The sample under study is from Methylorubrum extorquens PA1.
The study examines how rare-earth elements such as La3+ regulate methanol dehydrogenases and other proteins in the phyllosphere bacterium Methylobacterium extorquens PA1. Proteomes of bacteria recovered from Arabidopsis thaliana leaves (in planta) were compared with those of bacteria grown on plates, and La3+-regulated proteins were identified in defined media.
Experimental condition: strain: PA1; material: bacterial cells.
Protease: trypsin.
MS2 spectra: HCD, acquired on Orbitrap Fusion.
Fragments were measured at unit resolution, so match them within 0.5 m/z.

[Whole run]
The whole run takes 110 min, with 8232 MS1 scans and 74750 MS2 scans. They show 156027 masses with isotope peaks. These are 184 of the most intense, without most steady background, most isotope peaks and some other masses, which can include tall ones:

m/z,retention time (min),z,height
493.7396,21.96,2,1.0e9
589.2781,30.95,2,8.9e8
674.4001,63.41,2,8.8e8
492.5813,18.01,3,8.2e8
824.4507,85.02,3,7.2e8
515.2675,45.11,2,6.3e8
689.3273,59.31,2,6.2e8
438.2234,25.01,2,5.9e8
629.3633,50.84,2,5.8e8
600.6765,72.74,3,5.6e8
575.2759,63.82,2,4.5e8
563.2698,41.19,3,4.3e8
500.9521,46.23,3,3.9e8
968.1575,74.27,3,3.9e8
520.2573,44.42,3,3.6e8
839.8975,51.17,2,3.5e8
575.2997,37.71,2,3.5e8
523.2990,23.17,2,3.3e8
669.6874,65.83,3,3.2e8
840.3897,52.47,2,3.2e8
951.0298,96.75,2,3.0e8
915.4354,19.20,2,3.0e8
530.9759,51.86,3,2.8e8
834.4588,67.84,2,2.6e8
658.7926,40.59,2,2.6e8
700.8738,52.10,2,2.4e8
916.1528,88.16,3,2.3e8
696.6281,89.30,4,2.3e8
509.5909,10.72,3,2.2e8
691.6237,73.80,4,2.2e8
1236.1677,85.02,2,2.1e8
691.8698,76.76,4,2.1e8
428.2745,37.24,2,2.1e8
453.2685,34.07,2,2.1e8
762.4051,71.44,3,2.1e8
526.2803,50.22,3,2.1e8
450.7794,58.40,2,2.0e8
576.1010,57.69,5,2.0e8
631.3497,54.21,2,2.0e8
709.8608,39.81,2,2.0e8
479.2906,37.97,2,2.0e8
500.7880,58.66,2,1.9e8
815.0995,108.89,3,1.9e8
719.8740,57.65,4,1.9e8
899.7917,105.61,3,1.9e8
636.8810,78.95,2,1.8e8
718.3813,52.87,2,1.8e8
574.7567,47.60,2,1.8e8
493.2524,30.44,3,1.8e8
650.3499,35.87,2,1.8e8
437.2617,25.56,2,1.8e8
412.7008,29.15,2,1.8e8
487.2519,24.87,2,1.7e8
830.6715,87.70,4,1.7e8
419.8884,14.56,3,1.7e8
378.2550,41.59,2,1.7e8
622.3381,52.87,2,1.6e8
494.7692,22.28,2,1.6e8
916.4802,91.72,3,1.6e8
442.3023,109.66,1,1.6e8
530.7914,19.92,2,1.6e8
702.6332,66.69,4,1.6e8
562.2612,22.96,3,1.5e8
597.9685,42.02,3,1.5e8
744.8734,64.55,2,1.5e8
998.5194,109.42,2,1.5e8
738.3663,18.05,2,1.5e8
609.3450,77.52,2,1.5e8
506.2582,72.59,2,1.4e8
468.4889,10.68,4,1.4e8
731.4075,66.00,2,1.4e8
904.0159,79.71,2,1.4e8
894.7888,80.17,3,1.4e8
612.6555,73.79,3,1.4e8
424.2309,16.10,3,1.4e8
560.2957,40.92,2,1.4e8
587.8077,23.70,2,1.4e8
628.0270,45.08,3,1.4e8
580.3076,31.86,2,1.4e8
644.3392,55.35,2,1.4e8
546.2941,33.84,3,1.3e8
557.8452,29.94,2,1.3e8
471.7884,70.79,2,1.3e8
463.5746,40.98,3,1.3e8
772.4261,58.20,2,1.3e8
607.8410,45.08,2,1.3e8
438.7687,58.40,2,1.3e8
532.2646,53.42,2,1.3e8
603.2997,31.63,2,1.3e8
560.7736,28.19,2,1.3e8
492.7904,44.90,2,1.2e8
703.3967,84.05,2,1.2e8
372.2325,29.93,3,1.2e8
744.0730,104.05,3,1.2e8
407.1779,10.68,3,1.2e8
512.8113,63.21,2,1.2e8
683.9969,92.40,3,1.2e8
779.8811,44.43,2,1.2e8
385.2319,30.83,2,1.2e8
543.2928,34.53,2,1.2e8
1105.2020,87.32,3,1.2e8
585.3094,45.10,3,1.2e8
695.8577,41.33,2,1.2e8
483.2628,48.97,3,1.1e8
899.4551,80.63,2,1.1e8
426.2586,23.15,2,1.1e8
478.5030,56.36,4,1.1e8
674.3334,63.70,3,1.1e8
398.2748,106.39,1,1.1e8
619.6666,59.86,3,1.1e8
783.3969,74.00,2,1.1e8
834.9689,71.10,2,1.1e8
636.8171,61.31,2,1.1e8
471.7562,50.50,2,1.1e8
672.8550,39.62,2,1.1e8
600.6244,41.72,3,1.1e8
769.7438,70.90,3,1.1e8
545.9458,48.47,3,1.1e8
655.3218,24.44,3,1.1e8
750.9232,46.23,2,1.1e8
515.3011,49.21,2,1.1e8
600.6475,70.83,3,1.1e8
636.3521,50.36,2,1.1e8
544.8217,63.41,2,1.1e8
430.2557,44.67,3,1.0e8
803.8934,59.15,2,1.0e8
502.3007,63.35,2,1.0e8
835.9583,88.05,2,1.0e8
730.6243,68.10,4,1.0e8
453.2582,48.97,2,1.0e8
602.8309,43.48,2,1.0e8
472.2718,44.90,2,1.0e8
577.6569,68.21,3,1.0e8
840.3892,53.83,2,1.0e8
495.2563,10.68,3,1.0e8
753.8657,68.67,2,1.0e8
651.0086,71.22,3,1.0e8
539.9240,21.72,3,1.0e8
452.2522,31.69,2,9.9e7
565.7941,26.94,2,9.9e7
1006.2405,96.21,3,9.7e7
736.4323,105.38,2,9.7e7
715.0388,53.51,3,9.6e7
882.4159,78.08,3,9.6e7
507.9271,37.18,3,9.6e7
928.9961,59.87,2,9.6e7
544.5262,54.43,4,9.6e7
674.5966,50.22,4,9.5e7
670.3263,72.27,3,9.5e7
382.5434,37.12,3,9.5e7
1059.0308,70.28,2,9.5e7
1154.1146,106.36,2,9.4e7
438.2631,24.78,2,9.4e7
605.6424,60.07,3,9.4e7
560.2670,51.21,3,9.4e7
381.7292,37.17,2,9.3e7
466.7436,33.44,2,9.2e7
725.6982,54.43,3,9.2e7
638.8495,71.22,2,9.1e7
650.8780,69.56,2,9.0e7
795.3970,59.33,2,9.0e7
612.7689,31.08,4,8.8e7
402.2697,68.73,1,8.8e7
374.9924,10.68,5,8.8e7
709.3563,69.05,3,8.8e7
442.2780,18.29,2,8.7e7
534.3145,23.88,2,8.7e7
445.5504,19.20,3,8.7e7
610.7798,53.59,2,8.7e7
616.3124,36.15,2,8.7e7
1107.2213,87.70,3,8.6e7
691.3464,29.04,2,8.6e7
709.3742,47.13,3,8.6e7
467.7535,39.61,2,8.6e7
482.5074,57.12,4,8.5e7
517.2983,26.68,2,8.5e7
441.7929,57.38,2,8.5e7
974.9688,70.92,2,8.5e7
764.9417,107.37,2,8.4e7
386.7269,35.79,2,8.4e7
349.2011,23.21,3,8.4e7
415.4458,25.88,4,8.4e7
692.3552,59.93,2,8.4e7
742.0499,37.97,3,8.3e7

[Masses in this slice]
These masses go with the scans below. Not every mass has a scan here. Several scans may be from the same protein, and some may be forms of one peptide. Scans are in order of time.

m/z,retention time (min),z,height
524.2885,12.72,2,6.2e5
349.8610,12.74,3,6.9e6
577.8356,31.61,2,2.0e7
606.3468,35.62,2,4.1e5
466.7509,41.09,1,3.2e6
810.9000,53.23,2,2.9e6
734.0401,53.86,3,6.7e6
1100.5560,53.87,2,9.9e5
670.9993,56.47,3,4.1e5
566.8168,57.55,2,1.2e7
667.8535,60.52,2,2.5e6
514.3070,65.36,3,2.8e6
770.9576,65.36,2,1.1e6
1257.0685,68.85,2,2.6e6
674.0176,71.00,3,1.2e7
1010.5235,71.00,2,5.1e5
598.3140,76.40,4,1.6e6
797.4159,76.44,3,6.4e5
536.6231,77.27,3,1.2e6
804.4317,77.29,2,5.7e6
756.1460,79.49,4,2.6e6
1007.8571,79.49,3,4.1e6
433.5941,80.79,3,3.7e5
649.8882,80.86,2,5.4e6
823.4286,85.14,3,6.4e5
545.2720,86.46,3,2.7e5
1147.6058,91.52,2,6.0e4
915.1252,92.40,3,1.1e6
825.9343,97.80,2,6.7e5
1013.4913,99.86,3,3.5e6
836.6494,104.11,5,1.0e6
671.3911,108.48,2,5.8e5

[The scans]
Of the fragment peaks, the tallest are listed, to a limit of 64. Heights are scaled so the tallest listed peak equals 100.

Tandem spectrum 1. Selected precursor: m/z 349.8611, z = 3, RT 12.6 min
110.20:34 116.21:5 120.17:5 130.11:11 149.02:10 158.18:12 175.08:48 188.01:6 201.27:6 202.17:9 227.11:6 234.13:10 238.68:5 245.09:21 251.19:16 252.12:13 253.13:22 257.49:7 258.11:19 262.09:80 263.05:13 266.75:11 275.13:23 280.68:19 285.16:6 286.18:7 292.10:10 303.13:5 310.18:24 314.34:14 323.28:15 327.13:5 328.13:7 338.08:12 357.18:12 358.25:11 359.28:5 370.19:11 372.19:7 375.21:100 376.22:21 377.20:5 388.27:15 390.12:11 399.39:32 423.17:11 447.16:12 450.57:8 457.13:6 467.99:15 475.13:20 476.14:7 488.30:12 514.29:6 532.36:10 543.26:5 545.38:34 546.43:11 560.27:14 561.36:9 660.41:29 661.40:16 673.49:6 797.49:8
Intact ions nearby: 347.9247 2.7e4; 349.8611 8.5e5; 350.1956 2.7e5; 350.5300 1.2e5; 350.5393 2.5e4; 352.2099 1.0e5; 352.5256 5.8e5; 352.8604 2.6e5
Putative peptide: LHHDGLLSR (prob. 0.99)
Source protein: Acyl CoA:acetate/3-ketoacid CoA transferase (KEC54_11815, A0A1P8QV87, Methylorubrum extorquens)
Fragment assignments: immonium H at 110.20 | y1 at 175.08 | y4++ or y2-NH3 at 245.09 | b2 at 251.19 | y2 at 262.09 | b5++ at 280.68 | b3-H2O at 370.19 | y3 at 375.21 | y3 isotope at 376.22 | b3 at 388.27 | y7++ at 399.39 | y8++ at 467.99 | y4 at 488.30 | y5 at 545.38 | y5 isotope at 546.43 | b5 at 560.27 | y6 at 660.41 | y6 isotope at 661.40 | b6 at 673.49 | y7 at 797.49

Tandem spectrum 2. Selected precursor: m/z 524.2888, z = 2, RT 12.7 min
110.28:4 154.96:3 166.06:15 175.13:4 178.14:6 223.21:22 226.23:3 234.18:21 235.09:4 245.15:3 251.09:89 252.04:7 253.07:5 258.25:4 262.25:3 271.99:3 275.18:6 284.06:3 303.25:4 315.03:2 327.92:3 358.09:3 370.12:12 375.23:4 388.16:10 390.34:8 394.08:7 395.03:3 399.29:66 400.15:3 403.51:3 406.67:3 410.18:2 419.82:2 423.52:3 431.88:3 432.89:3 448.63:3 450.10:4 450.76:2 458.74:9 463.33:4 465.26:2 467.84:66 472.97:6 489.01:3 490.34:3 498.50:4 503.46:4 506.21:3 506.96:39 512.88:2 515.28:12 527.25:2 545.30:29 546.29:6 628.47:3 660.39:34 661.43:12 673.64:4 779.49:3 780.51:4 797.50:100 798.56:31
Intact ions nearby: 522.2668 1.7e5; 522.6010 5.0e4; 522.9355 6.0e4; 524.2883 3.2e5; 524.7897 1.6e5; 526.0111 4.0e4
Same neutral mass as scan 1, at another charge and at about the same time. Shared peaks include scan 1's y1, y2, y3, y5, y6, y7, y7++ and y8++.
Putative peptide: LHHDGLLSR (prob. 0.99)
Source protein: Acyl CoA:acetate/3-ketoacid CoA transferase (KEC54_11815, A0A1P8QV87, Methylorubrum extorquens)
Fragment assignments: y1 at 175.13 | a2 at 223.21 | b2 at 251.09 | y2 at 262.25 | b3-H2O at 370.12 | y3 at 375.23 | b3 at 388.16 | y7++ at 399.29 | y8-H2O++ at 458.74 | y8++ at 467.84 | prec-H2O++ at 515.28 | y5-H2O at 527.25 | y5 at 545.30 | y5 isotope at 546.29 | y6 at 660.39 | y6 isotope at 661.43 | y7 at 797.50 | y7 isotope at 798.56

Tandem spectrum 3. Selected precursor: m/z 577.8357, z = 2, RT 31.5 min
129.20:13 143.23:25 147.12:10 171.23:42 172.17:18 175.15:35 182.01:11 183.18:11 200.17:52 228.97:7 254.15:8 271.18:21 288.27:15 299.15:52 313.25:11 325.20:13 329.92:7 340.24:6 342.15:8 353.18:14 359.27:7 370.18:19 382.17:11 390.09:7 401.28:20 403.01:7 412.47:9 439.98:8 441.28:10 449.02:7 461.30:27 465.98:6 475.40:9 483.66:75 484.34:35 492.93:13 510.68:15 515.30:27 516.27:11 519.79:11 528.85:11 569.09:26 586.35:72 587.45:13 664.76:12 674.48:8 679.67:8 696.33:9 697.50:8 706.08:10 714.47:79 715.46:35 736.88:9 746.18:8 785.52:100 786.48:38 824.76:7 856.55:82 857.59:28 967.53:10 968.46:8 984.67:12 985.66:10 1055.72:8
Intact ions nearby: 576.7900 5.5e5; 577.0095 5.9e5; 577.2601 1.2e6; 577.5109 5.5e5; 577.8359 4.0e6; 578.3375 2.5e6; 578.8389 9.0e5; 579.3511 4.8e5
Putative peptide: VAQAAQANLIR (prob. 0.99)
Source protein: Acyl CoA:acetate/3-ketoacid CoA transferase (KEC54_11815, A0A1P8QV87, Methylorubrum extorquens)
Fragment assignments: a2 at 143.23 | b2 at 171.23 | y1 at 175.15 | a3 or y2-NH3 at 271.18 | y2 at 288.27 | b3 at 299.15 | a4 at 342.15 | b4-NH3 at 353.18 | b4 at 370.18 | y3 at 401.28 | b5 at 441.28 | y9++ at 492.93 | y4 at 515.30 | y4 isotope at 516.27 | prec-H2O++ at 569.09 | y5 at 586.35 | y5 isotope at 587.45 | y6 at 714.47 | y6 isotope at 715.46 | y7 at 785.52 | y7 isotope at 786.48 | y8 at 856.55 | y8 isotope at 857.59 | y9-NH3 at 967.53 | y9 at 984.67 | y10 at 1055.72

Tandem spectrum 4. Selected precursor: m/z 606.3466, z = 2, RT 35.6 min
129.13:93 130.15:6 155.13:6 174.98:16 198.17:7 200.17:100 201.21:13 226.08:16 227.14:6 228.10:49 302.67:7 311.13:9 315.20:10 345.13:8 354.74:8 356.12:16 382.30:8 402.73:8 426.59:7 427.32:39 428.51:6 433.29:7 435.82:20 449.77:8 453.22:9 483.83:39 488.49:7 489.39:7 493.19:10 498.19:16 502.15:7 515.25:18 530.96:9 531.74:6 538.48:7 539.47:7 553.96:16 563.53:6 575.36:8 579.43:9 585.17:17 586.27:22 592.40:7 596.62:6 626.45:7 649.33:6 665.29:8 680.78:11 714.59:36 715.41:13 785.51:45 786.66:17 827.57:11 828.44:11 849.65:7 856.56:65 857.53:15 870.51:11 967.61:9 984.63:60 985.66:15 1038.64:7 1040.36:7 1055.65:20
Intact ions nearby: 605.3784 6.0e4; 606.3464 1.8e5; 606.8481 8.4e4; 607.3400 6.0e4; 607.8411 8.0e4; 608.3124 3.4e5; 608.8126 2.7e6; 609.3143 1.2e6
Against scan 3, this peptide measures about 57.02 Da heavier. Shared peaks include that scan's y1, y4, y5, y6, y7, y8, y9 and y10. Shifted by that mass: that scan's b2 to 228.10, b3 to 356.12, b4 to 427.32, b5 to 498.19.
Putative peptide: (+57.02)-VAQAAQANLIR (prob. 0.85)
Source protein: Acyl CoA:acetate/3-ketoacid CoA transferase (KEC54_11815, A0A1P8QV87, Methylorubrum extorquens)
Fragment assignments: a1 at 129.13 | y1 at 174.98 | a2 at 200.17 | b2 at 228.10 | b3 at 356.12 | b4 at 427.32 | b4 isotope at 428.51 | b5 at 498.19 | y4 at 515.25 | y5 at 586.27 | b6 at 626.45 | y6 at 714.59 | y6 isotope at 715.41 | y7 at 785.51 | y7 isotope at 786.66 | y8 at 856.56 | y8 isotope at 857.53 | y9-NH3 at 967.61 | y9 at 984.63 | y9 isotope at 985.66 | y10-NH3 at 1038.64 | y10 at 1055.65

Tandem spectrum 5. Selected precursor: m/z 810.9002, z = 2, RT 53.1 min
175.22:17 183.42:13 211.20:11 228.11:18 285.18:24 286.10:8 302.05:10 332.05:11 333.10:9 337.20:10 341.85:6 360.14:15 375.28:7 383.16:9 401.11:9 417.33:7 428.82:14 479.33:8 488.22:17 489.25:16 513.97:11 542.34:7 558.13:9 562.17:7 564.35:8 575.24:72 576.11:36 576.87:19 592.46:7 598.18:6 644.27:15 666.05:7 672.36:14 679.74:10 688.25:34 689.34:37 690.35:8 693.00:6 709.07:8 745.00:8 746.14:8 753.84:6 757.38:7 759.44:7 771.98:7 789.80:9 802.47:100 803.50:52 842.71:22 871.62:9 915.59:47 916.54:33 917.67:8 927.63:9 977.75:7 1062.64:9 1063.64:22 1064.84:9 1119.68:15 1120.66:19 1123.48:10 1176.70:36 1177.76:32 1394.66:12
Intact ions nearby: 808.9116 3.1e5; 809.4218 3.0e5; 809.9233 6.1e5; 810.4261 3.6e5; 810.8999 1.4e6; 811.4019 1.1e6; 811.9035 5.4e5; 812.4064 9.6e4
Putative peptide: LNGC(+57.02)GGFINISQNAR (prob. 0.99)
Source protein: Acyl CoA:acetate/3-ketoacid CoA transferase (KEC54_11815, A0A1P8QV87, Methylorubrum extorquens)
Fragment assignments: y1 at 175.22 | b2-NH3 at 211.20 | b2 at 228.11 | b3 at 285.18 | y3 at 360.14 | a4 at 417.33 | y4 at 488.22 | b6-NH3 at 542.34 | y5 at 575.24 | y5 isotope at 576.11 | y6 at 688.25 | b7-NH3 at 689.34 | b7-NH3 isotope at 690.35 | y7 at 802.47 | y7 isotope at 803.50 | y8 at 915.59 | y8 isotope at 916.54 | y9 at 1062.64 | y10 at 1119.68 | y11 at 1176.70 | y11 isotope at 1177.76

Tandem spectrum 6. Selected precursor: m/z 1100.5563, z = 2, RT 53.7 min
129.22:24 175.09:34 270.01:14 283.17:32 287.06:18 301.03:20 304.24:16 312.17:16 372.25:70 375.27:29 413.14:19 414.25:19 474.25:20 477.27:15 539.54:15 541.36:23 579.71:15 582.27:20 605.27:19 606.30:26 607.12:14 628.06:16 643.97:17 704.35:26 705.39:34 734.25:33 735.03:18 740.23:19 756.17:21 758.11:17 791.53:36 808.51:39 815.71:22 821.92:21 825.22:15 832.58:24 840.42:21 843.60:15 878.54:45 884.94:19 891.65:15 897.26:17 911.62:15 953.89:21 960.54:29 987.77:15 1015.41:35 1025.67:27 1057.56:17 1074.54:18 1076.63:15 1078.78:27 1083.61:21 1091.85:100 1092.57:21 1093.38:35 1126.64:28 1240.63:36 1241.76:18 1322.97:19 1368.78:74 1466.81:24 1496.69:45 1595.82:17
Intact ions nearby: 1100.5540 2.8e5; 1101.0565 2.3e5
Putative peptide: KFVTEVQQNTFSGPYAVER (prob. 0.99)
Source protein: Acyl CoA:acetate/3-ketoacid CoA transferase (KEC54_11815, A0A1P8QV87, Methylorubrum extorquens)
Fragment assignments: y1 at 175.09 | y2 at 304.24 | b3 at 375.27 | y4 at 474.25 | b5 at 605.27 | b6 at 704.35 | b12++ at 705.39 | y6 at 734.25 | y7 at 791.53 | b7 at 832.58 | y8 at 878.54 | b8 at 960.54 | y9 at 1025.67 | b9-NH3 at 1057.56 | b9 at 1074.54 | prec-H2O++ at 1091.85 | y10 at 1126.64 | y11 at 1240.63 | y11 isotope at 1241.76 | b11 at 1322.97 | y12 at 1368.78 | b13 at 1466.81 | y13 at 1496.69 | y14 at 1595.82

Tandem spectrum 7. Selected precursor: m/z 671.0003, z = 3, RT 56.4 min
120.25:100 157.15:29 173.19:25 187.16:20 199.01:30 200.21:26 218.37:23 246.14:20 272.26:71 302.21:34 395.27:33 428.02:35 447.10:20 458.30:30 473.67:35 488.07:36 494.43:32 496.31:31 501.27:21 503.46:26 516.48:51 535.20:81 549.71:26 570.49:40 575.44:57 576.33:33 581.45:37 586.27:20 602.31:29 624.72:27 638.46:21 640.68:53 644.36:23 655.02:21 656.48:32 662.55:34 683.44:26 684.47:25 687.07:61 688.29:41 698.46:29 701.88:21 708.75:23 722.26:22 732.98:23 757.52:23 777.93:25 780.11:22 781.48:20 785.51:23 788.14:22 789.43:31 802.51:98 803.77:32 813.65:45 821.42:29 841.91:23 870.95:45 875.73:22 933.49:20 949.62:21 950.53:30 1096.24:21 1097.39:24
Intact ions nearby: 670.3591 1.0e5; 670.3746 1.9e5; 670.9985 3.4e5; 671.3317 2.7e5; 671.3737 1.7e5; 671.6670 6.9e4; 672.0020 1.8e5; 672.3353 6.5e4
Against scan 5, the neutral mass is about 390.19 Da heavier. Shared peaks include scan 5's y4, y5 and y7.
Putative peptide: FGGKLN(+0.98)GC(+57.02)GGFINISQNAR (prob. 0.85)
Source protein: Acyl CoA:acetate/3-ketoacid CoA transferase (KEC54_11815, A0A1P8QV87, Methylorubrum extorquens)
Fragment assignments: immonium F at 120.25 | y1-H2O at 157.15 | y2 at 246.14 | b9++ at 447.10 | y8++ at 458.30 | y4 at 488.07 | b5 at 503.46 | y5 at 575.44 | b13++ at 662.55 | y7 at 802.51 | y16++ at 875.73 | b10 at 949.62

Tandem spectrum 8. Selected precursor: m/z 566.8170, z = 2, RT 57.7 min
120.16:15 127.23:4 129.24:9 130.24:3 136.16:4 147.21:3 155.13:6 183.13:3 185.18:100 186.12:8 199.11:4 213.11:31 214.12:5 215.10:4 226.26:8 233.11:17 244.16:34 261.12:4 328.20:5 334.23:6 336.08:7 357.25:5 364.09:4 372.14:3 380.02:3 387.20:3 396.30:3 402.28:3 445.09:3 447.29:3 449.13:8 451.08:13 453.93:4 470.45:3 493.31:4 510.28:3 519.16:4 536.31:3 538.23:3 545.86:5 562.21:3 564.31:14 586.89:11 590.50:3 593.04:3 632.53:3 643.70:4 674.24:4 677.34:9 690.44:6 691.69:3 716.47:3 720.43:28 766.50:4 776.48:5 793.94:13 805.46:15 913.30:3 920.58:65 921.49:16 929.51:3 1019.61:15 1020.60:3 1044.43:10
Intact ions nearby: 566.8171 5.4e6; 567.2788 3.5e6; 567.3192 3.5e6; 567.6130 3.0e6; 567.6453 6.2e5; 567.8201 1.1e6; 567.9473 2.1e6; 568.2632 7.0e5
Putative peptide: IVDDGYLLPK (prob. 0.99)
Source protein: Acyl CoA:acetate/3-ketoacid CoA transferase (KEC54_11815, A0A1P8QV87, Methylorubrum extorquens)
Fragment assignments: y1-H2O at 129.24 | immonium Y at 136.16 | y1 at 147.21 | a2 at 185.18 | b2 at 213.11 | y2-H2O at 226.26 | y2 at 244.16 | b3 at 328.20 | y3 at 357.25 | y4 at 470.45 | y9++ at 510.28 | y6 at 690.44 | b7 at 776.48 | y7 at 805.46 | y8 at 920.58 | y8 isotope at 921.49 | y9 at 1019.61 | y9 isotope at 1020.60

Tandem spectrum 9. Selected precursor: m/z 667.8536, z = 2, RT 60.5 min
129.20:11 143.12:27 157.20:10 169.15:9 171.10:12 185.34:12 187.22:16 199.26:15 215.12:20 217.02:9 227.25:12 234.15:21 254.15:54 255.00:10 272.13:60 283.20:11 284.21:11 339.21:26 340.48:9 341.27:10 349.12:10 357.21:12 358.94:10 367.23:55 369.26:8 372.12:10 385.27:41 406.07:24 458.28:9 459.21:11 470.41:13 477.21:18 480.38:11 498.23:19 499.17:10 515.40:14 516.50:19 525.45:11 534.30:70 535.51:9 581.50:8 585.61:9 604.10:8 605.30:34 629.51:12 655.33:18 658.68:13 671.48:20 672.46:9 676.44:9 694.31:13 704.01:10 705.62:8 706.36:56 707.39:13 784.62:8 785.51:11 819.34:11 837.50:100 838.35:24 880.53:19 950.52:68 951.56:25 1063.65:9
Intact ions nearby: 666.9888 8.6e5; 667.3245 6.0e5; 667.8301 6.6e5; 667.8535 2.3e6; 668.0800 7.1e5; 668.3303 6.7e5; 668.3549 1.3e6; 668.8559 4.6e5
Putative peptide: GLTLIMTAGAGDSK (prob. 0.99)
Source protein: Acyl CoA:acetate/3-ketoacid CoA transferase (KEC54_11815, A0A1P8QV87, Methylorubrum extorquens)
Fragment assignments: y1-H2O at 129.20 | a2 at 143.12 | b2 at 171.10 | y2 at 234.15 | b3-H2O at 254.15 | b3 at 272.13 | y3 at 349.12 | a4 at 357.21 | b4-H2O at 367.23 | b4 at 385.27 | y4 at 406.07 | y5-H2O at 459.21 | a5 at 470.41 | y5 at 477.21 | b5-H2O at 480.38 | b5 at 498.23 | y6 at 534.30 | y7 at 605.30 | b6 at 629.51 | y8 at 706.36 | y8 isotope at 707.39 | y9-H2O at 819.34 | y9 at 837.50 | y9 isotope at 838.35 | y10 at 950.52 | y10 isotope at 951.56 | y11 at 1063.65

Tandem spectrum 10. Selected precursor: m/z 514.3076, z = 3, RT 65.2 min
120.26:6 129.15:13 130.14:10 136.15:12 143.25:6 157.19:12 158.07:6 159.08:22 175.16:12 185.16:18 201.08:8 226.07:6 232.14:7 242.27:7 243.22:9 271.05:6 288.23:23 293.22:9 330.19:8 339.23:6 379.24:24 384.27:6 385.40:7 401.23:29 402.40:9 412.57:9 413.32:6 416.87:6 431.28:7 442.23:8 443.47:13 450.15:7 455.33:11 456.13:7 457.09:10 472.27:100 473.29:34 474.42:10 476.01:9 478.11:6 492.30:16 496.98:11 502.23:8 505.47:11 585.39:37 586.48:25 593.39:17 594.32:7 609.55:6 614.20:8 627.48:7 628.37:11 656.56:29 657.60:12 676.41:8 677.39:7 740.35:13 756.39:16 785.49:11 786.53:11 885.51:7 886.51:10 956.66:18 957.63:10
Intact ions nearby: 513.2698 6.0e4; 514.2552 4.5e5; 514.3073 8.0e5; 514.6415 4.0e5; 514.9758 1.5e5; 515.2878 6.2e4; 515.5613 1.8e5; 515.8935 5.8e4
Putative peptide: NKVITAEEAIALIR (prob. 0.98)
Source protein: Acyl CoA:acetate/3-ketoacid CoA transferase (KEC54_11815, A0A1P8QV87, Methylorubrum extorquens)
Fragment assignments: y1-H2O at 157.19 | y1 at 175.16 | b2-NH3 at 226.07 | b2 at 243.22 | y2 at 288.23 | y5++ at 293.22 | y3 at 401.23 | y3 isotope at 402.40 | b8++ at 443.47 | b4 at 455.33 | y4 at 472.27 | y4 isotope at 473.29 | y5 at 585.39 | y6 at 656.56 | y6 isotope at 657.60 | b7 at 756.39 | y7 at 785.49 | b8 at 885.51 | b9 at 956.66 | b9 isotope at 957.63

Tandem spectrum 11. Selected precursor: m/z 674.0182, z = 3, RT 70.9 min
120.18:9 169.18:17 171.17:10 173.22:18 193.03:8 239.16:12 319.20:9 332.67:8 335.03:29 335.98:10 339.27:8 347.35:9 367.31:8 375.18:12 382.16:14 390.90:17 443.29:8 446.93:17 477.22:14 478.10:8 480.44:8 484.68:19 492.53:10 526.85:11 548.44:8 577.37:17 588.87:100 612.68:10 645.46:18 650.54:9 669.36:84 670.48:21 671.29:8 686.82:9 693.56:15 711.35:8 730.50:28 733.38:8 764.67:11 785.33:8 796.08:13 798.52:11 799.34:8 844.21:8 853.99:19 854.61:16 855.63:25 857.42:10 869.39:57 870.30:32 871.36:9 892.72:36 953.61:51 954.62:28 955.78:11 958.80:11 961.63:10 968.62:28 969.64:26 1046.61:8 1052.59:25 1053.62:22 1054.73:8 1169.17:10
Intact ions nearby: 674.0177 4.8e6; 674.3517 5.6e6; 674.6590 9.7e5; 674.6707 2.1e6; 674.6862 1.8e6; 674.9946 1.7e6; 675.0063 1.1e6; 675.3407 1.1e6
Putative peptide: VPGILVDC(+57.02)VVVAEPEMHR (prob. 0.99)
Source protein: Acyl CoA:acetate/3-ketoacid CoA transferase (KEC54_11815, A0A1P8QV87, Methylorubrum extorquens)
Fragment assignments: a2 at 169.18 | b4 at 367.31 | y3 at 443.29 | b9++ at 477.22 | b5 at 480.44 | b10++ at 526.85 | y5 at 669.36 | y5 isotope at 670.48 | y6 at 798.52 | b8 at 854.61 | y7 at 869.39 | y7 isotope at 870.30 | b9 at 953.61 | b9 isotope at 954.62 | y8 at 968.62 | b10 at 1052.59

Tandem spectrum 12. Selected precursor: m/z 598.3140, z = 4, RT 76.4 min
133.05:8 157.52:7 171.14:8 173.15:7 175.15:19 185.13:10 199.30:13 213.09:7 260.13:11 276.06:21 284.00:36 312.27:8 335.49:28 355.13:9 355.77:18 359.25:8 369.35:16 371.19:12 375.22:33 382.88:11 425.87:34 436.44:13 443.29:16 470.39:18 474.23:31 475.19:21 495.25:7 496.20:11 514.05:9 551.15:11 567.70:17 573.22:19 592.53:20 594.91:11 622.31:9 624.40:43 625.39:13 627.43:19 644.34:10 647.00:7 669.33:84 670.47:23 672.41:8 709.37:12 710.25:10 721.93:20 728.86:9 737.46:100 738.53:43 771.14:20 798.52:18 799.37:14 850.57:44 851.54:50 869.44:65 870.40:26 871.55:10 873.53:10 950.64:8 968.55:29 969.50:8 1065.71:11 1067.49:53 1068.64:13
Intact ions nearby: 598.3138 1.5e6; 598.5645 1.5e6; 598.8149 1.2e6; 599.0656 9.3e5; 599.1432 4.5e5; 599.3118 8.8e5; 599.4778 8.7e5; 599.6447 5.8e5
Against scan 11, the neutral mass is about 370.19 Da heavier. The peaks in common include scan 11's y3, y5, y6, y7 and y8. Moved by the same mass: scan 11's b4 to 737.46 (b7 here), b5 to 850.57 (b8 here).
Putative peptide: DVRVPGILVDC(+57.02)VVVAEPEMHR (prob. 0.99)
Source protein: Acyl CoA:acetate/3-ketoacid CoA transferase (KEC54_11815, A0A1P8QV87, Methylorubrum extorquens)
Fragment assignments: y1 at 175.15 | y2 at 312.27 | b7++ at 369.35 | b3 at 371.19 | b8++ at 425.87 | y3 at 443.29 | b4 at 470.39 | b6 at 624.40 | b6 isotope at 625.39 | y5 at 669.33 | y5 isotope at 670.47 | b7 at 737.46 | b7 isotope at 738.53 | y13++ at 771.14 | y6 at 798.52 | b8 at 850.57 | y7 at 869.44 | y7 isotope at 870.40 | y8-H2O at 950.64 | y8 at 968.55 | y8 isotope at 969.50 | y9 at 1067.49 | y9 isotope at 1068.64

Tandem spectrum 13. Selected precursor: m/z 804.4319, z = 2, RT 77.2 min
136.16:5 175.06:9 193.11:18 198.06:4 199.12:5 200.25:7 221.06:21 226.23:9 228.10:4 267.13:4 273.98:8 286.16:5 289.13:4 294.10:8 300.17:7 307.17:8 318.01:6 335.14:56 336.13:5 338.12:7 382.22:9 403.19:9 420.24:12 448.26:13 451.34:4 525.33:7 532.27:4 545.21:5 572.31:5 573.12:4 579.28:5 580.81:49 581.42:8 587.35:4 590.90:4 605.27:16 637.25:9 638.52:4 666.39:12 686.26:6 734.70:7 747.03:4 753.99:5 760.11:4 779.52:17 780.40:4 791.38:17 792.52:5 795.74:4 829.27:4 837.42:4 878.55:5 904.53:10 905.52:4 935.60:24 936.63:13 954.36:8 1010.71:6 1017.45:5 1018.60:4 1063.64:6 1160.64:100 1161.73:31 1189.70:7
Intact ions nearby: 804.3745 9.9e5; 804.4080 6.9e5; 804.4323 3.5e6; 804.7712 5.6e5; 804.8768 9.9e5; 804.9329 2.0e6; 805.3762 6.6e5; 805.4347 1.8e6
Putative peptide: GYNLPQGVISQLYR (prob. 0.99)
Source protein: Acyl CoA:acetate/3-ketoacid CoA transferase (KEC54_11815, A0A1P8QV87, Methylorubrum extorquens)
Fragment assignments: immonium Y at 136.16 | y1 at 175.06 | a2 at 193.11 | b2 at 221.06 | a3 at 307.17 | b3 at 335.14 | y2 at 338.12 | a4 at 420.24 | b4 at 448.26 | y3 at 451.34 | y9++ at 532.27 | b5 at 545.21 | y4 at 579.28 | y10++ at 580.81 | y11++ at 637.25 | y5 at 666.39 | y6 at 779.52 | y6 isotope at 780.40 | y7 at 878.55 | y8 at 935.60 | y8 isotope at 936.63 | y9 at 1063.64 | y10 at 1160.64 | y10 isotope at 1161.73

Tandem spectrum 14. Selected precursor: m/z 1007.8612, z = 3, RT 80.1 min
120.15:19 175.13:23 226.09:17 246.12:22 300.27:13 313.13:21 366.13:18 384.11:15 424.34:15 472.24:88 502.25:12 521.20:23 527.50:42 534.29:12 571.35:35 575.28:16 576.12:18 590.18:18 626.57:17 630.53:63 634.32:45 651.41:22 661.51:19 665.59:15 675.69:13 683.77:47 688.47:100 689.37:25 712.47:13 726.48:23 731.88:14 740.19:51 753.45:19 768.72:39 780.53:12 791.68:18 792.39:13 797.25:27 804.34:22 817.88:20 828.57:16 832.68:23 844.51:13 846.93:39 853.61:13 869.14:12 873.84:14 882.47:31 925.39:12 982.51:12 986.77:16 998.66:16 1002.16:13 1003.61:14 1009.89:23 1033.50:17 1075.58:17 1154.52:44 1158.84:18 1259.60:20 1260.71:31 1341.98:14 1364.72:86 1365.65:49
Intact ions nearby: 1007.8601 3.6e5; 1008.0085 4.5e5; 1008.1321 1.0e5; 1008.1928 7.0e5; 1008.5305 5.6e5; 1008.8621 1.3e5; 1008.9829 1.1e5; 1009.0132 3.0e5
Putative peptide: RAAFELPPNGVVNLGVGAPEGISSVANEEK (prob. 0.90)
Source protein: Acyl CoA:acetate/3-ketoacid CoA transferase (KEC54_11815, A0A1P8QV87, Methylorubrum extorquens)
Fragment assignments: immonium F at 120.15 | y4-NH3 at 502.25 | b10++ at 527.50 | b5 at 575.28 | y5 at 590.18 | b12++ at 626.57 | y12++ at 630.53 | b13++ at 683.77 | b6 at 688.47 | b14++ at 740.19 | b15++ at 768.72 | b16++ at 817.88 | b17++ at 846.93 | b8 at 882.47 | prec-H2O+++ at 1002.16 | y10 at 1033.50 | y12 at 1259.60 | b28-H2O++ at 1364.72

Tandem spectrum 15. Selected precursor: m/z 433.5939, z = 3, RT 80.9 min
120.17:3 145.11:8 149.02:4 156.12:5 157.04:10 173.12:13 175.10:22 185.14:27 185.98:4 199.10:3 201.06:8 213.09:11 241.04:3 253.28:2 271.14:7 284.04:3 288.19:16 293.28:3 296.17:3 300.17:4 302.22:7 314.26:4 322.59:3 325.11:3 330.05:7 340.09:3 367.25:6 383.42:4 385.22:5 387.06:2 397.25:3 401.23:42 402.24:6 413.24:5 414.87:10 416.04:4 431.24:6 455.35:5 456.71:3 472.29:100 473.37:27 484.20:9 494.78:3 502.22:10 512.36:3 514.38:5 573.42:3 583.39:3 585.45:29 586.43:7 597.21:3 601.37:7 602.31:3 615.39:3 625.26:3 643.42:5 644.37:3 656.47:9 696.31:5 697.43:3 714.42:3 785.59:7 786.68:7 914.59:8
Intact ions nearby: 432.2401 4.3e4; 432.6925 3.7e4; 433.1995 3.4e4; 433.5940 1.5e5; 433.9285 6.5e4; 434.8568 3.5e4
Compared with scan 10, this peptide measures about 242.14 Da lighter. Shared peaks include scan 10's y1, y2, y3, y4, y5, y6 and y7. Moved by the same mass: scan 10's b4 to 213.09 (b2 here), b7 to 514.38 (b5 here), b8 to 643.42 (b6 here), b9 to 714.42 (b7 here).
Putative peptide: VITAEEAIALIR (prob. 0.99)
Source protein: Acyl CoA:acetate/3-ketoacid CoA transferase (KEC54_11815, A0A1P8QV87, Methylorubrum extorquens)
Fragment assignments: y1-H2O at 157.04 | y1 at 175.10 | a2 at 185.14 | y3++ at 201.06 | b2 at 213.09 | y2-NH3 at 271.14 | y2 at 288.19 | b3-H2O at 296.17 | b3 at 314.26 | b4-H2O at 367.25 | b4 at 385.22 | y3 at 401.23 | y3 isotope at 402.24 | y4 at 472.29 | y4 isotope at 473.37 | y9-H2O++ at 484.20 | b5 at 514.38 | y5 at 585.45 | y5 isotope at 586.43 | b6 at 643.42 | y6 at 656.47 | b7-H2O at 696.31 | b7 at 714.42 | y7 at 785.59 | y8 at 914.59

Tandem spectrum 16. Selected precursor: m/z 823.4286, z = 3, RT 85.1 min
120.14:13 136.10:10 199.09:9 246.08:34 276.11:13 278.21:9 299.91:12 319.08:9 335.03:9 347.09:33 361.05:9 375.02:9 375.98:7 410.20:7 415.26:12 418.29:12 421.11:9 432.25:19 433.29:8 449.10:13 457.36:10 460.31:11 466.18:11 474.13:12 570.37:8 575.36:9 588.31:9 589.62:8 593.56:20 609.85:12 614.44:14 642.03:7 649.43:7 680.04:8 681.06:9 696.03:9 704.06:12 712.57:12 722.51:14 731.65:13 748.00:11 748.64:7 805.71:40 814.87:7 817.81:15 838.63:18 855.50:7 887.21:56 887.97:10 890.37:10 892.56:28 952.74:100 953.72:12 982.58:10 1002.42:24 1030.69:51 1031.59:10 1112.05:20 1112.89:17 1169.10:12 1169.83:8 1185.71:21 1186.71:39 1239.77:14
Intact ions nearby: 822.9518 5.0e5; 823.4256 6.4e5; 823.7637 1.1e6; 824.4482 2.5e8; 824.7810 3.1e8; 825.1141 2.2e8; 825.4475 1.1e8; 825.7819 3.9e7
Putative peptide: MNYGVMYDAALAGEIRVPVTGIK (prob. 0.99)
Source protein: Acyl CoA:acetate/3-ketoacid CoA transferase (KEC54_11815, A0A1P8QV87, Methylorubrum extorquens)
Fragment assignments: immonium Y at 136.10 | b2 at 246.08 | y4 at 418.29 | b4-NH3 at 449.10 | b4 at 466.18 | y6 at 614.44 | b12-H2O++ at 642.03 | y14++ at 712.57 | y15++ at 748.00 | y16++ at 805.71 | prec-H2O+++ at 817.81 | y17++ at 887.21 | y18++ at 952.74 | y9 at 982.58 | y19++ at 1002.42 | y20++ at 1030.69 | y21++ at 1112.05 | y22++ at 1169.10 | y12 at 1239.77

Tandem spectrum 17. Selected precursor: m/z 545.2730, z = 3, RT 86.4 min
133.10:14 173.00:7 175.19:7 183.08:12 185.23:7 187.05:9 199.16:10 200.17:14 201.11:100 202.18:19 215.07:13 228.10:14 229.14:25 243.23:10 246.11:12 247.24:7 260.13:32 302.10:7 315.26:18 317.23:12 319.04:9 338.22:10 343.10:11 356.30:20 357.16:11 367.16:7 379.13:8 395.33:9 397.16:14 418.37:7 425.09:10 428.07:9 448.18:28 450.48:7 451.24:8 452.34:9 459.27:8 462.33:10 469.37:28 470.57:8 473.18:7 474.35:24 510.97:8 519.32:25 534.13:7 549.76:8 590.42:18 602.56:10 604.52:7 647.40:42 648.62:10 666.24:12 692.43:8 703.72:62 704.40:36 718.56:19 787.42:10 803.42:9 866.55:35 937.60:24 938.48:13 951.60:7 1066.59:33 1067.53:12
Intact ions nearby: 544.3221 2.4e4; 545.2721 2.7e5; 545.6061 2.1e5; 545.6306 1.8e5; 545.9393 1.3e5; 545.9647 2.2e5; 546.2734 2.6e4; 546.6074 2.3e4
Putative peptide: EALTLDC(+57.02)LAQAMAAR (prob. 0.99)
Source protein: Acyl CoA:acetate/3-ketoacid CoA transferase (KEC54_11815, A0A1P8QV87, Methylorubrum extorquens)
Fragment assignments: a2 at 173.00 | y1 at 175.19 | b2-H2O at 183.08 | b2 at 201.11 | y2-H2O at 228.10 | y2-NH3 at 229.14 | y2 at 246.11 | y5++ at 260.13 | y3 at 317.23 | b4-H2O at 397.16 | y4 at 448.18 | y5 at 519.32 | y6 at 647.40 | y7 at 718.56 | b7 at 803.42

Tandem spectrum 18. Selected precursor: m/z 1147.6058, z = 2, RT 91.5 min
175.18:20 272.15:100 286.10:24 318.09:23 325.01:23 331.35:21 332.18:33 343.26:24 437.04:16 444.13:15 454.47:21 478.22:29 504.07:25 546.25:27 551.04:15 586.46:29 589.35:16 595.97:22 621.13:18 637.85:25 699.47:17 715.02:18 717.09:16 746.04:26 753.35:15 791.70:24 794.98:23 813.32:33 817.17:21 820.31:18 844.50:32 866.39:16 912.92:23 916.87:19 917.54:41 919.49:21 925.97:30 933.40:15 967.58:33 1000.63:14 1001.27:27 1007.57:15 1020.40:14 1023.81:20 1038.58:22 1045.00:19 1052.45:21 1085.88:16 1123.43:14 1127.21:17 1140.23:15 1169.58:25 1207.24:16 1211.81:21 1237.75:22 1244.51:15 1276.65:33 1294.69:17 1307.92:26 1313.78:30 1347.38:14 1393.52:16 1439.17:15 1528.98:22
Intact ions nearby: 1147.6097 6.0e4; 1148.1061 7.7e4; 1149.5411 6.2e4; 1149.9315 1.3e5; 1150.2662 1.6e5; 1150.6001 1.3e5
Putative peptide: SVVFAGTFTAGGLEIAVQDGQVK (prob. 0.65)
Source protein: Acyl CoA:acetate/3-ketoacid CoA transferase (KEC54_11815, A0A1P8QV87, Methylorubrum extorquens), if the peptide is right
Fragment assignments: b3 at 286.10 | b5 at 504.07 | y5 at 546.25 | y16++ at 817.17 | y8 at 844.50 | b11-H2O at 1020.40 | b11 at 1038.58 | y13 at 1313.78

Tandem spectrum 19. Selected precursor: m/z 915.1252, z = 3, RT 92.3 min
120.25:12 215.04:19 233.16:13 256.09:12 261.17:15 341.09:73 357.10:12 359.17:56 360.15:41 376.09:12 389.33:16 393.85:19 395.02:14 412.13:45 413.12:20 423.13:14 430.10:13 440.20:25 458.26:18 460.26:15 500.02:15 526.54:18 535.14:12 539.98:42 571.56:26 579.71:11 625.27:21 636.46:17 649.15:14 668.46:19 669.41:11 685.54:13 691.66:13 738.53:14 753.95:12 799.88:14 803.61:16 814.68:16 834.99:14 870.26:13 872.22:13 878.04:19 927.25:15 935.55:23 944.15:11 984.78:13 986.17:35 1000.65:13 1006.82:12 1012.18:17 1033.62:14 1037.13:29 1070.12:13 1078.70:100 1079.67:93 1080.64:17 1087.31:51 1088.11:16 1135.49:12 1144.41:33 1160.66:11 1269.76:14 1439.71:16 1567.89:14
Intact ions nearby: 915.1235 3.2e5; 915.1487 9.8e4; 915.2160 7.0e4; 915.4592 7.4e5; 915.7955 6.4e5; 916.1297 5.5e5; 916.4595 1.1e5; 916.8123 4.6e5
Putative peptide: ENDVLTTTGFVQSC(+57.02)IPEALHAALEK (prob. 0.90)
Source protein: Acyl CoA:acetate/3-ketoacid CoA transferase (KEC54_11815, A0A1P8QV87, Methylorubrum extorquens)
Fragment assignments: immonium F at 120.25 | b3 at 359.17 | y3 at 389.33 | b4-H2O at 440.20 | b4 at 458.26 | y4 at 460.26 | y10++ or b10++ at 539.98 | y6 at 668.46 | y19+++ at 691.66 | y24+++ at 872.22 | y17++ at 935.55 | y18++ at 986.17 | y10 at 1078.70 | y20++ at 1087.31 | b11-NH3 at 1160.66

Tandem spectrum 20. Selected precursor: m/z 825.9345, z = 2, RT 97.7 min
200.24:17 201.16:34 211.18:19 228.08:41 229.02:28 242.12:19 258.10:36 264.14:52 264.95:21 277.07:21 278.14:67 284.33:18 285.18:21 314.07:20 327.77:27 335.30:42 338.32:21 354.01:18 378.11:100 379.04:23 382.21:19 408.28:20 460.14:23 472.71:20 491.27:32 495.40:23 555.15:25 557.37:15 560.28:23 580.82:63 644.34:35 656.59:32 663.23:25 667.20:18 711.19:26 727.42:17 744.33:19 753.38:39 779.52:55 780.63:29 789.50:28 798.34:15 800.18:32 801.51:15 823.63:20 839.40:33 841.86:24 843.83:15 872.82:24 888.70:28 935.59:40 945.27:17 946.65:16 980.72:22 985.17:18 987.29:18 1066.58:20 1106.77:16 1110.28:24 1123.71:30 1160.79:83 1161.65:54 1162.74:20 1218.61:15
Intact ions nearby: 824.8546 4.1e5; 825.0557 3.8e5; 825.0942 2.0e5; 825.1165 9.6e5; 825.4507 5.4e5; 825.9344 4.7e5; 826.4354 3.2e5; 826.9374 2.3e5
Against scan 13, this peptide measures about 43.01 Da heavier. Shared peaks include that scan's y2, y6, y8, y10 and y10++. Shifted by that mass: scan 13's b2 to 264.14, b3 to 378.11, b4 to 491.27.
Putative peptide: (+43.01)-GYNLPQGVISQLYR (prob. 0.85)
Source protein: Acyl CoA:acetate/3-ketoacid CoA transferase (KEC54_11815, A0A1P8QV87, Methylorubrum extorquens)
Fragment assignments: b2 at 264.14 | y2 at 338.32 | b3 at 378.11 | b3 isotope at 379.04 | b4 at 491.27 | a5 at 560.28 | y10++ at 580.82 | y6 at 779.52 | y6 isotope at 780.63 | y8 at 935.59 | y10 at 1160.79 | y10 isotope at 1161.65

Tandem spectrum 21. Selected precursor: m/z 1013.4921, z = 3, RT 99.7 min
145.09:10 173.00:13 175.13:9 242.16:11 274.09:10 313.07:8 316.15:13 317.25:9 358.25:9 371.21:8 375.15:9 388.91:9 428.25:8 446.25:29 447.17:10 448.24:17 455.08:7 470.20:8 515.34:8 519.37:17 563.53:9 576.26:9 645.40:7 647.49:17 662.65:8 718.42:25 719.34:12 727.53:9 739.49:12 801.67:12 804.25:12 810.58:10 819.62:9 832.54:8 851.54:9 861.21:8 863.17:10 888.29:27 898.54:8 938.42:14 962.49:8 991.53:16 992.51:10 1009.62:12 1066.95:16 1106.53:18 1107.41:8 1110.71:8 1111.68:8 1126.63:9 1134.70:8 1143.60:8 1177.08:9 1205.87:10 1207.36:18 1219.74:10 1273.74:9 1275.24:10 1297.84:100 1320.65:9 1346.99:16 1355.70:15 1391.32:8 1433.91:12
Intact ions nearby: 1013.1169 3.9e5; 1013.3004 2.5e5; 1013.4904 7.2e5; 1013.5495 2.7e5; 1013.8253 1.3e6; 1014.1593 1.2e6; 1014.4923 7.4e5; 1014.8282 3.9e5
Compared with scan 17, the neutral mass is about 1404.66 Da heavier. The peaks in common include that scan's y1, y4, y5, y6 and y7.
Putative peptide: ATSADPSGNLSFEKEALTLDC(+57.02)LAQAMAAR (prob. 0.99)
Source protein: Acyl CoA:acetate/3-ketoacid CoA transferase (KEC54_11815, A0A1P8QV87, Methylorubrum extorquens)
Fragment assignments: a2 at 145.09 | b2 at 173.00 | y1 at 175.13 | b3-H2O at 242.16 | b4-H2O at 313.07 | b5-H2O at 428.25 | b5 at 446.25 | b5 isotope at 447.17 | y4 at 448.24 | a6 at 515.34 | y5 at 519.37 | y6 at 647.49 | y7 at 718.42 | y7 isotope at 719.34 | y9 at 991.53 | y9 isotope at 992.51 | y10 at 1106.53 | y10 isotope at 1107.41 | y20-H2O++ at 1110.71 | y21++ at 1177.08 | y11 at 1219.74 | y12 at 1320.65 | y13 or y27++ at 1433.91

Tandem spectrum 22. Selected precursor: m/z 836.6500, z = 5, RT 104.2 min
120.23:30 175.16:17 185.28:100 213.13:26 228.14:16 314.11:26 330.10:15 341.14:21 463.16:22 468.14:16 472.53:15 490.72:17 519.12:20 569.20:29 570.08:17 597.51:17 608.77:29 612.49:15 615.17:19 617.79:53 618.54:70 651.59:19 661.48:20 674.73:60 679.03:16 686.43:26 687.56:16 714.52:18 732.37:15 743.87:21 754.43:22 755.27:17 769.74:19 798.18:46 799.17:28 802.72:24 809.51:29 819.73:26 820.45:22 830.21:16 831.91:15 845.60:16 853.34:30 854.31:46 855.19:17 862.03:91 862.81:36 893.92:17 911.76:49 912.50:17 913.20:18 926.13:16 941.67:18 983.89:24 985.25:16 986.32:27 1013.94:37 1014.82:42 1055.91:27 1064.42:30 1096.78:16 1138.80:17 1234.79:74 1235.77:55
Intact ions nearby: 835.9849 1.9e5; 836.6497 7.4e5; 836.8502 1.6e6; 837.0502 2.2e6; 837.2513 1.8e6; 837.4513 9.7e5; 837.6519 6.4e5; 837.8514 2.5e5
Compared with scan 15, this peptide measures about 2880.45 Da heavier. Shared peaks include that scan's b2, b3, b7 and y1.
Putative peptide: VITAEEAIALIRENDVLTTTGFVQSC(+57.02)IPEALHAALEKR (prob. 0.90)
Source protein: Acyl CoA:acetate/3-ketoacid CoA transferase (KEC54_11815, A0A1P8QV87, Methylorubrum extorquens)
Fragment assignments: immonium F at 120.23 | y1 at 175.16 | a2 at 185.28 | b2 at 213.13 | b3 at 314.11 | y11++ at 617.79 | y12++ at 674.73 | b7 at 714.52 | y13++ at 754.43 | y14++ at 798.18 | b8-H2O at 809.51 | y15++ at 862.03 | y16++ at 911.76 | b17++ at 926.13 | y17++ at 985.25 | y19++ at 1064.42 | y11 at 1234.79 | y11 isotope at 1235.77

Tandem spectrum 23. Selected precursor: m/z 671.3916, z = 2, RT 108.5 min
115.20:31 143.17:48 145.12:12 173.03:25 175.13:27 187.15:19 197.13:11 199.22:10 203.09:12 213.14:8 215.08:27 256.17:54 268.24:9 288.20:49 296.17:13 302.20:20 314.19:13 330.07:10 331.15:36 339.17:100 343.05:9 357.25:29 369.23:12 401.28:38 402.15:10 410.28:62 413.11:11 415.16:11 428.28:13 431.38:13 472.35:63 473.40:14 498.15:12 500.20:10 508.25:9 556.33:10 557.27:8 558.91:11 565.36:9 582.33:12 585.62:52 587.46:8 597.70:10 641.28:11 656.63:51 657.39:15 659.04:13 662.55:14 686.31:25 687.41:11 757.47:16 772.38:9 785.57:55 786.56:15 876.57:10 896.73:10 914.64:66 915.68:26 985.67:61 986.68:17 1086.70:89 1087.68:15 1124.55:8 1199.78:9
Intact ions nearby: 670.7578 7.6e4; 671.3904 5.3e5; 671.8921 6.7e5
Relative to scan 15, the neutral mass is about 43.01 Da heavier. Shared peaks include scan 15's y1, y2, y3, y4, y5, y6, y7 and y8. Shifted by that mass: that scan's b2 to 256.17, b3 to 357.25, b4 to 428.28, b6 to 686.31, b7 to 757.47.
Putative peptide: (+43.01)-VITAEEAIALIR (prob. 0.90)
Source protein: Acyl CoA:acetate/3-ketoacid CoA transferase (KEC54_11815, A0A1P8QV87, Methylorubrum extorquens)
Fragment assignments: a1 at 115.20 | b1 at 143.17 | y1 at 175.13 | b2 at 256.17 | y2 at 288.20 | b3 at 357.25 | y3 at 401.28 | y3 isotope at 402.15 | b4-H2O at 410.28 | b4 at 428.28 | y4 at 472.35 | y4 isotope at 473.40 | y5 at 585.62 | y6 at 656.63 | prec-H2O++ at 662.55 | b6 at 686.31 | b6 isotope at 687.41 | b7 at 757.47 | y7 at 785.57 | y7 isotope at 786.56 | y8 at 914.64 | y8 isotope at 915.68 | y9 at 985.67 | y9 isotope at 986.68 | y10 at 1086.70 | y10 isotope at 1087.68 | y11 at 1199.78

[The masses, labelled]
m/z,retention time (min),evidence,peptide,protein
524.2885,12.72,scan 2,LHHDGLLSR,Acyl CoA:acetate/3-ketoacid CoA transferase (A0A1P8QV87)
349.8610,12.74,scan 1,LHHDGLLSR,Acyl CoA:acetate/3-ketoacid CoA transferase (A0A1P8QV87)
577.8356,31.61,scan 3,VAQAAQANLIR,Acyl CoA:acetate/3-ketoacid CoA transferase (A0A1P8QV87)
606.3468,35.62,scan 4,(+57.02)-VAQAAQANLIR,Acyl CoA:acetate/3-ketoacid CoA transferase (A0A1P8QV87)
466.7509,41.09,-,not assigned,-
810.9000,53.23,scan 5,LNGC(+57.02)GGFINISQNAR,Acyl CoA:acetate/3-ketoacid CoA transferase (A0A1P8QV87)
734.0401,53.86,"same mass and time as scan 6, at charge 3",KFVTEVQQNTFSGPYAVER,Acyl CoA:acetate/3-ketoacid CoA transferase (A0A1P8QV87)
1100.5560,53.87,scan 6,KFVTEVQQNTFSGPYAVER,Acyl CoA:acetate/3-ketoacid CoA transferase (A0A1P8QV87)
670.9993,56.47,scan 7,FGGKLN(+0.98)GC(+57.02)GGFINISQNAR,Acyl CoA:acetate/3-ketoacid CoA transferase (A0A1P8QV87)
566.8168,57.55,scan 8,IVDDGYLLPK,Acyl CoA:acetate/3-ketoacid CoA transferase (A0A1P8QV87)
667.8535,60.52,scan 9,GLTLIMTAGAGDSK,Acyl CoA:acetate/3-ketoacid CoA transferase (A0A1P8QV87)
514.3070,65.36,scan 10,NKVITAEEAIALIR,Acyl CoA:acetate/3-ketoacid CoA transferase (A0A1P8QV87)
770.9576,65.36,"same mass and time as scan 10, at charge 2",NKVITAEEAIALIR,Acyl CoA:acetate/3-ketoacid CoA transferase (A0A1P8QV87)
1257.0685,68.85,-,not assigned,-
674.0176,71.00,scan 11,VPGILVDC(+57.02)VVVAEPEMHR,Acyl CoA:acetate/3-ketoacid CoA transferase (A0A1P8QV87)
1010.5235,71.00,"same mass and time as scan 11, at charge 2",VPGILVDC(+57.02)VVVAEPEMHR,Acyl CoA:acetate/3-ketoacid CoA transferase (A0A1P8QV87)
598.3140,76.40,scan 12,DVRVPGILVDC(+57.02)VVVAEPEMHR,Acyl CoA:acetate/3-ketoacid CoA transferase (A0A1P8QV87)
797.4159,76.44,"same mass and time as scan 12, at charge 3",DVRVPGILVDC(+57.02)VVVAEPEMHR,Acyl CoA:acetate/3-ketoacid CoA transferase (A0A1P8QV87)
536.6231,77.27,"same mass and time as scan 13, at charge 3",GYNLPQGVISQLYR,Acyl CoA:acetate/3-ketoacid CoA transferase (A0A1P8QV87)
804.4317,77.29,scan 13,GYNLPQGVISQLYR,Acyl CoA:acetate/3-ketoacid CoA transferase (A0A1P8QV87)
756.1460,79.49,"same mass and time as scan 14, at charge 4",RAAFELPPNGVVNLGVGAPEGISSVANEEK,Acyl CoA:acetate/3-ketoacid CoA transferase (A0A1P8QV87)
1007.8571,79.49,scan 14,RAAFELPPNGVVNLGVGAPEGISSVANEEK,Acyl CoA:acetate/3-ketoacid CoA transferase (A0A1P8QV87)
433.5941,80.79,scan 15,VITAEEAIALIR,Acyl CoA:acetate/3-ketoacid CoA transferase (A0A1P8QV87)
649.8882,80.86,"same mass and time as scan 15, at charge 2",VITAEEAIALIR,Acyl CoA:acetate/3-ketoacid CoA transferase (A0A1P8QV87)
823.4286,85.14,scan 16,MNYGVMYDAALAGEIRVPVTGIK,Acyl CoA:acetate/3-ketoacid CoA transferase (A0A1P8QV87)
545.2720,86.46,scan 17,EALTLDC(+57.02)LAQAMAAR,Acyl CoA:acetate/3-ketoacid CoA transferase (A0A1P8QV87)
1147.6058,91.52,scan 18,SVVFAGTFTAGGLEIAVQDGQVK (uncertain),"Acyl CoA:acetate/3-ketoacid CoA transferase (A0A1P8QV87), if the peptide is right"
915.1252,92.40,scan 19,ENDVLTTTGFVQSC(+57.02)IPEALHAALEK,Acyl CoA:acetate/3-ketoacid CoA transferase (A0A1P8QV87)
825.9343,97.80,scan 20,(+43.01)-GYNLPQGVISQLYR,Acyl CoA:acetate/3-ketoacid CoA transferase (A0A1P8QV87)
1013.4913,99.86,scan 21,ATSADPSGNLSFEKEALTLDC(+57.02)LAQAMAAR,Acyl CoA:acetate/3-ketoacid CoA transferase (A0A1P8QV87)
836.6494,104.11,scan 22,VITAEEAIALIRENDVLTTTGFVQSC(+57.02)IPEALHAALEKR,Acyl CoA:acetate/3-ketoacid CoA transferase (A0A1P8QV87)
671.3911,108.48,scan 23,(+43.01)-VITAEEAIALIR,Acyl CoA:acetate/3-ketoacid CoA transferase (A0A1P8QV87)

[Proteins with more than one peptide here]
- Scans 1, 2, 3, 4, 5, 6, 7, 8, 9, 10, 11, 12, 13, 14, 15, 16, 17, 19, 20, 21, 22 and 23: 18 peptides of Acyl CoA:acetate/3-ketoacid CoA transferase (KEC54_11815, A0A1P8QV87, Methylorubrum extorquens). These scans cover residues 4-43, 52-65, 72-80, 92-116, 178-206, 219-272, 285-314, 383-401 and 433-451 of its 660 residues. Scan 18 may belong here too.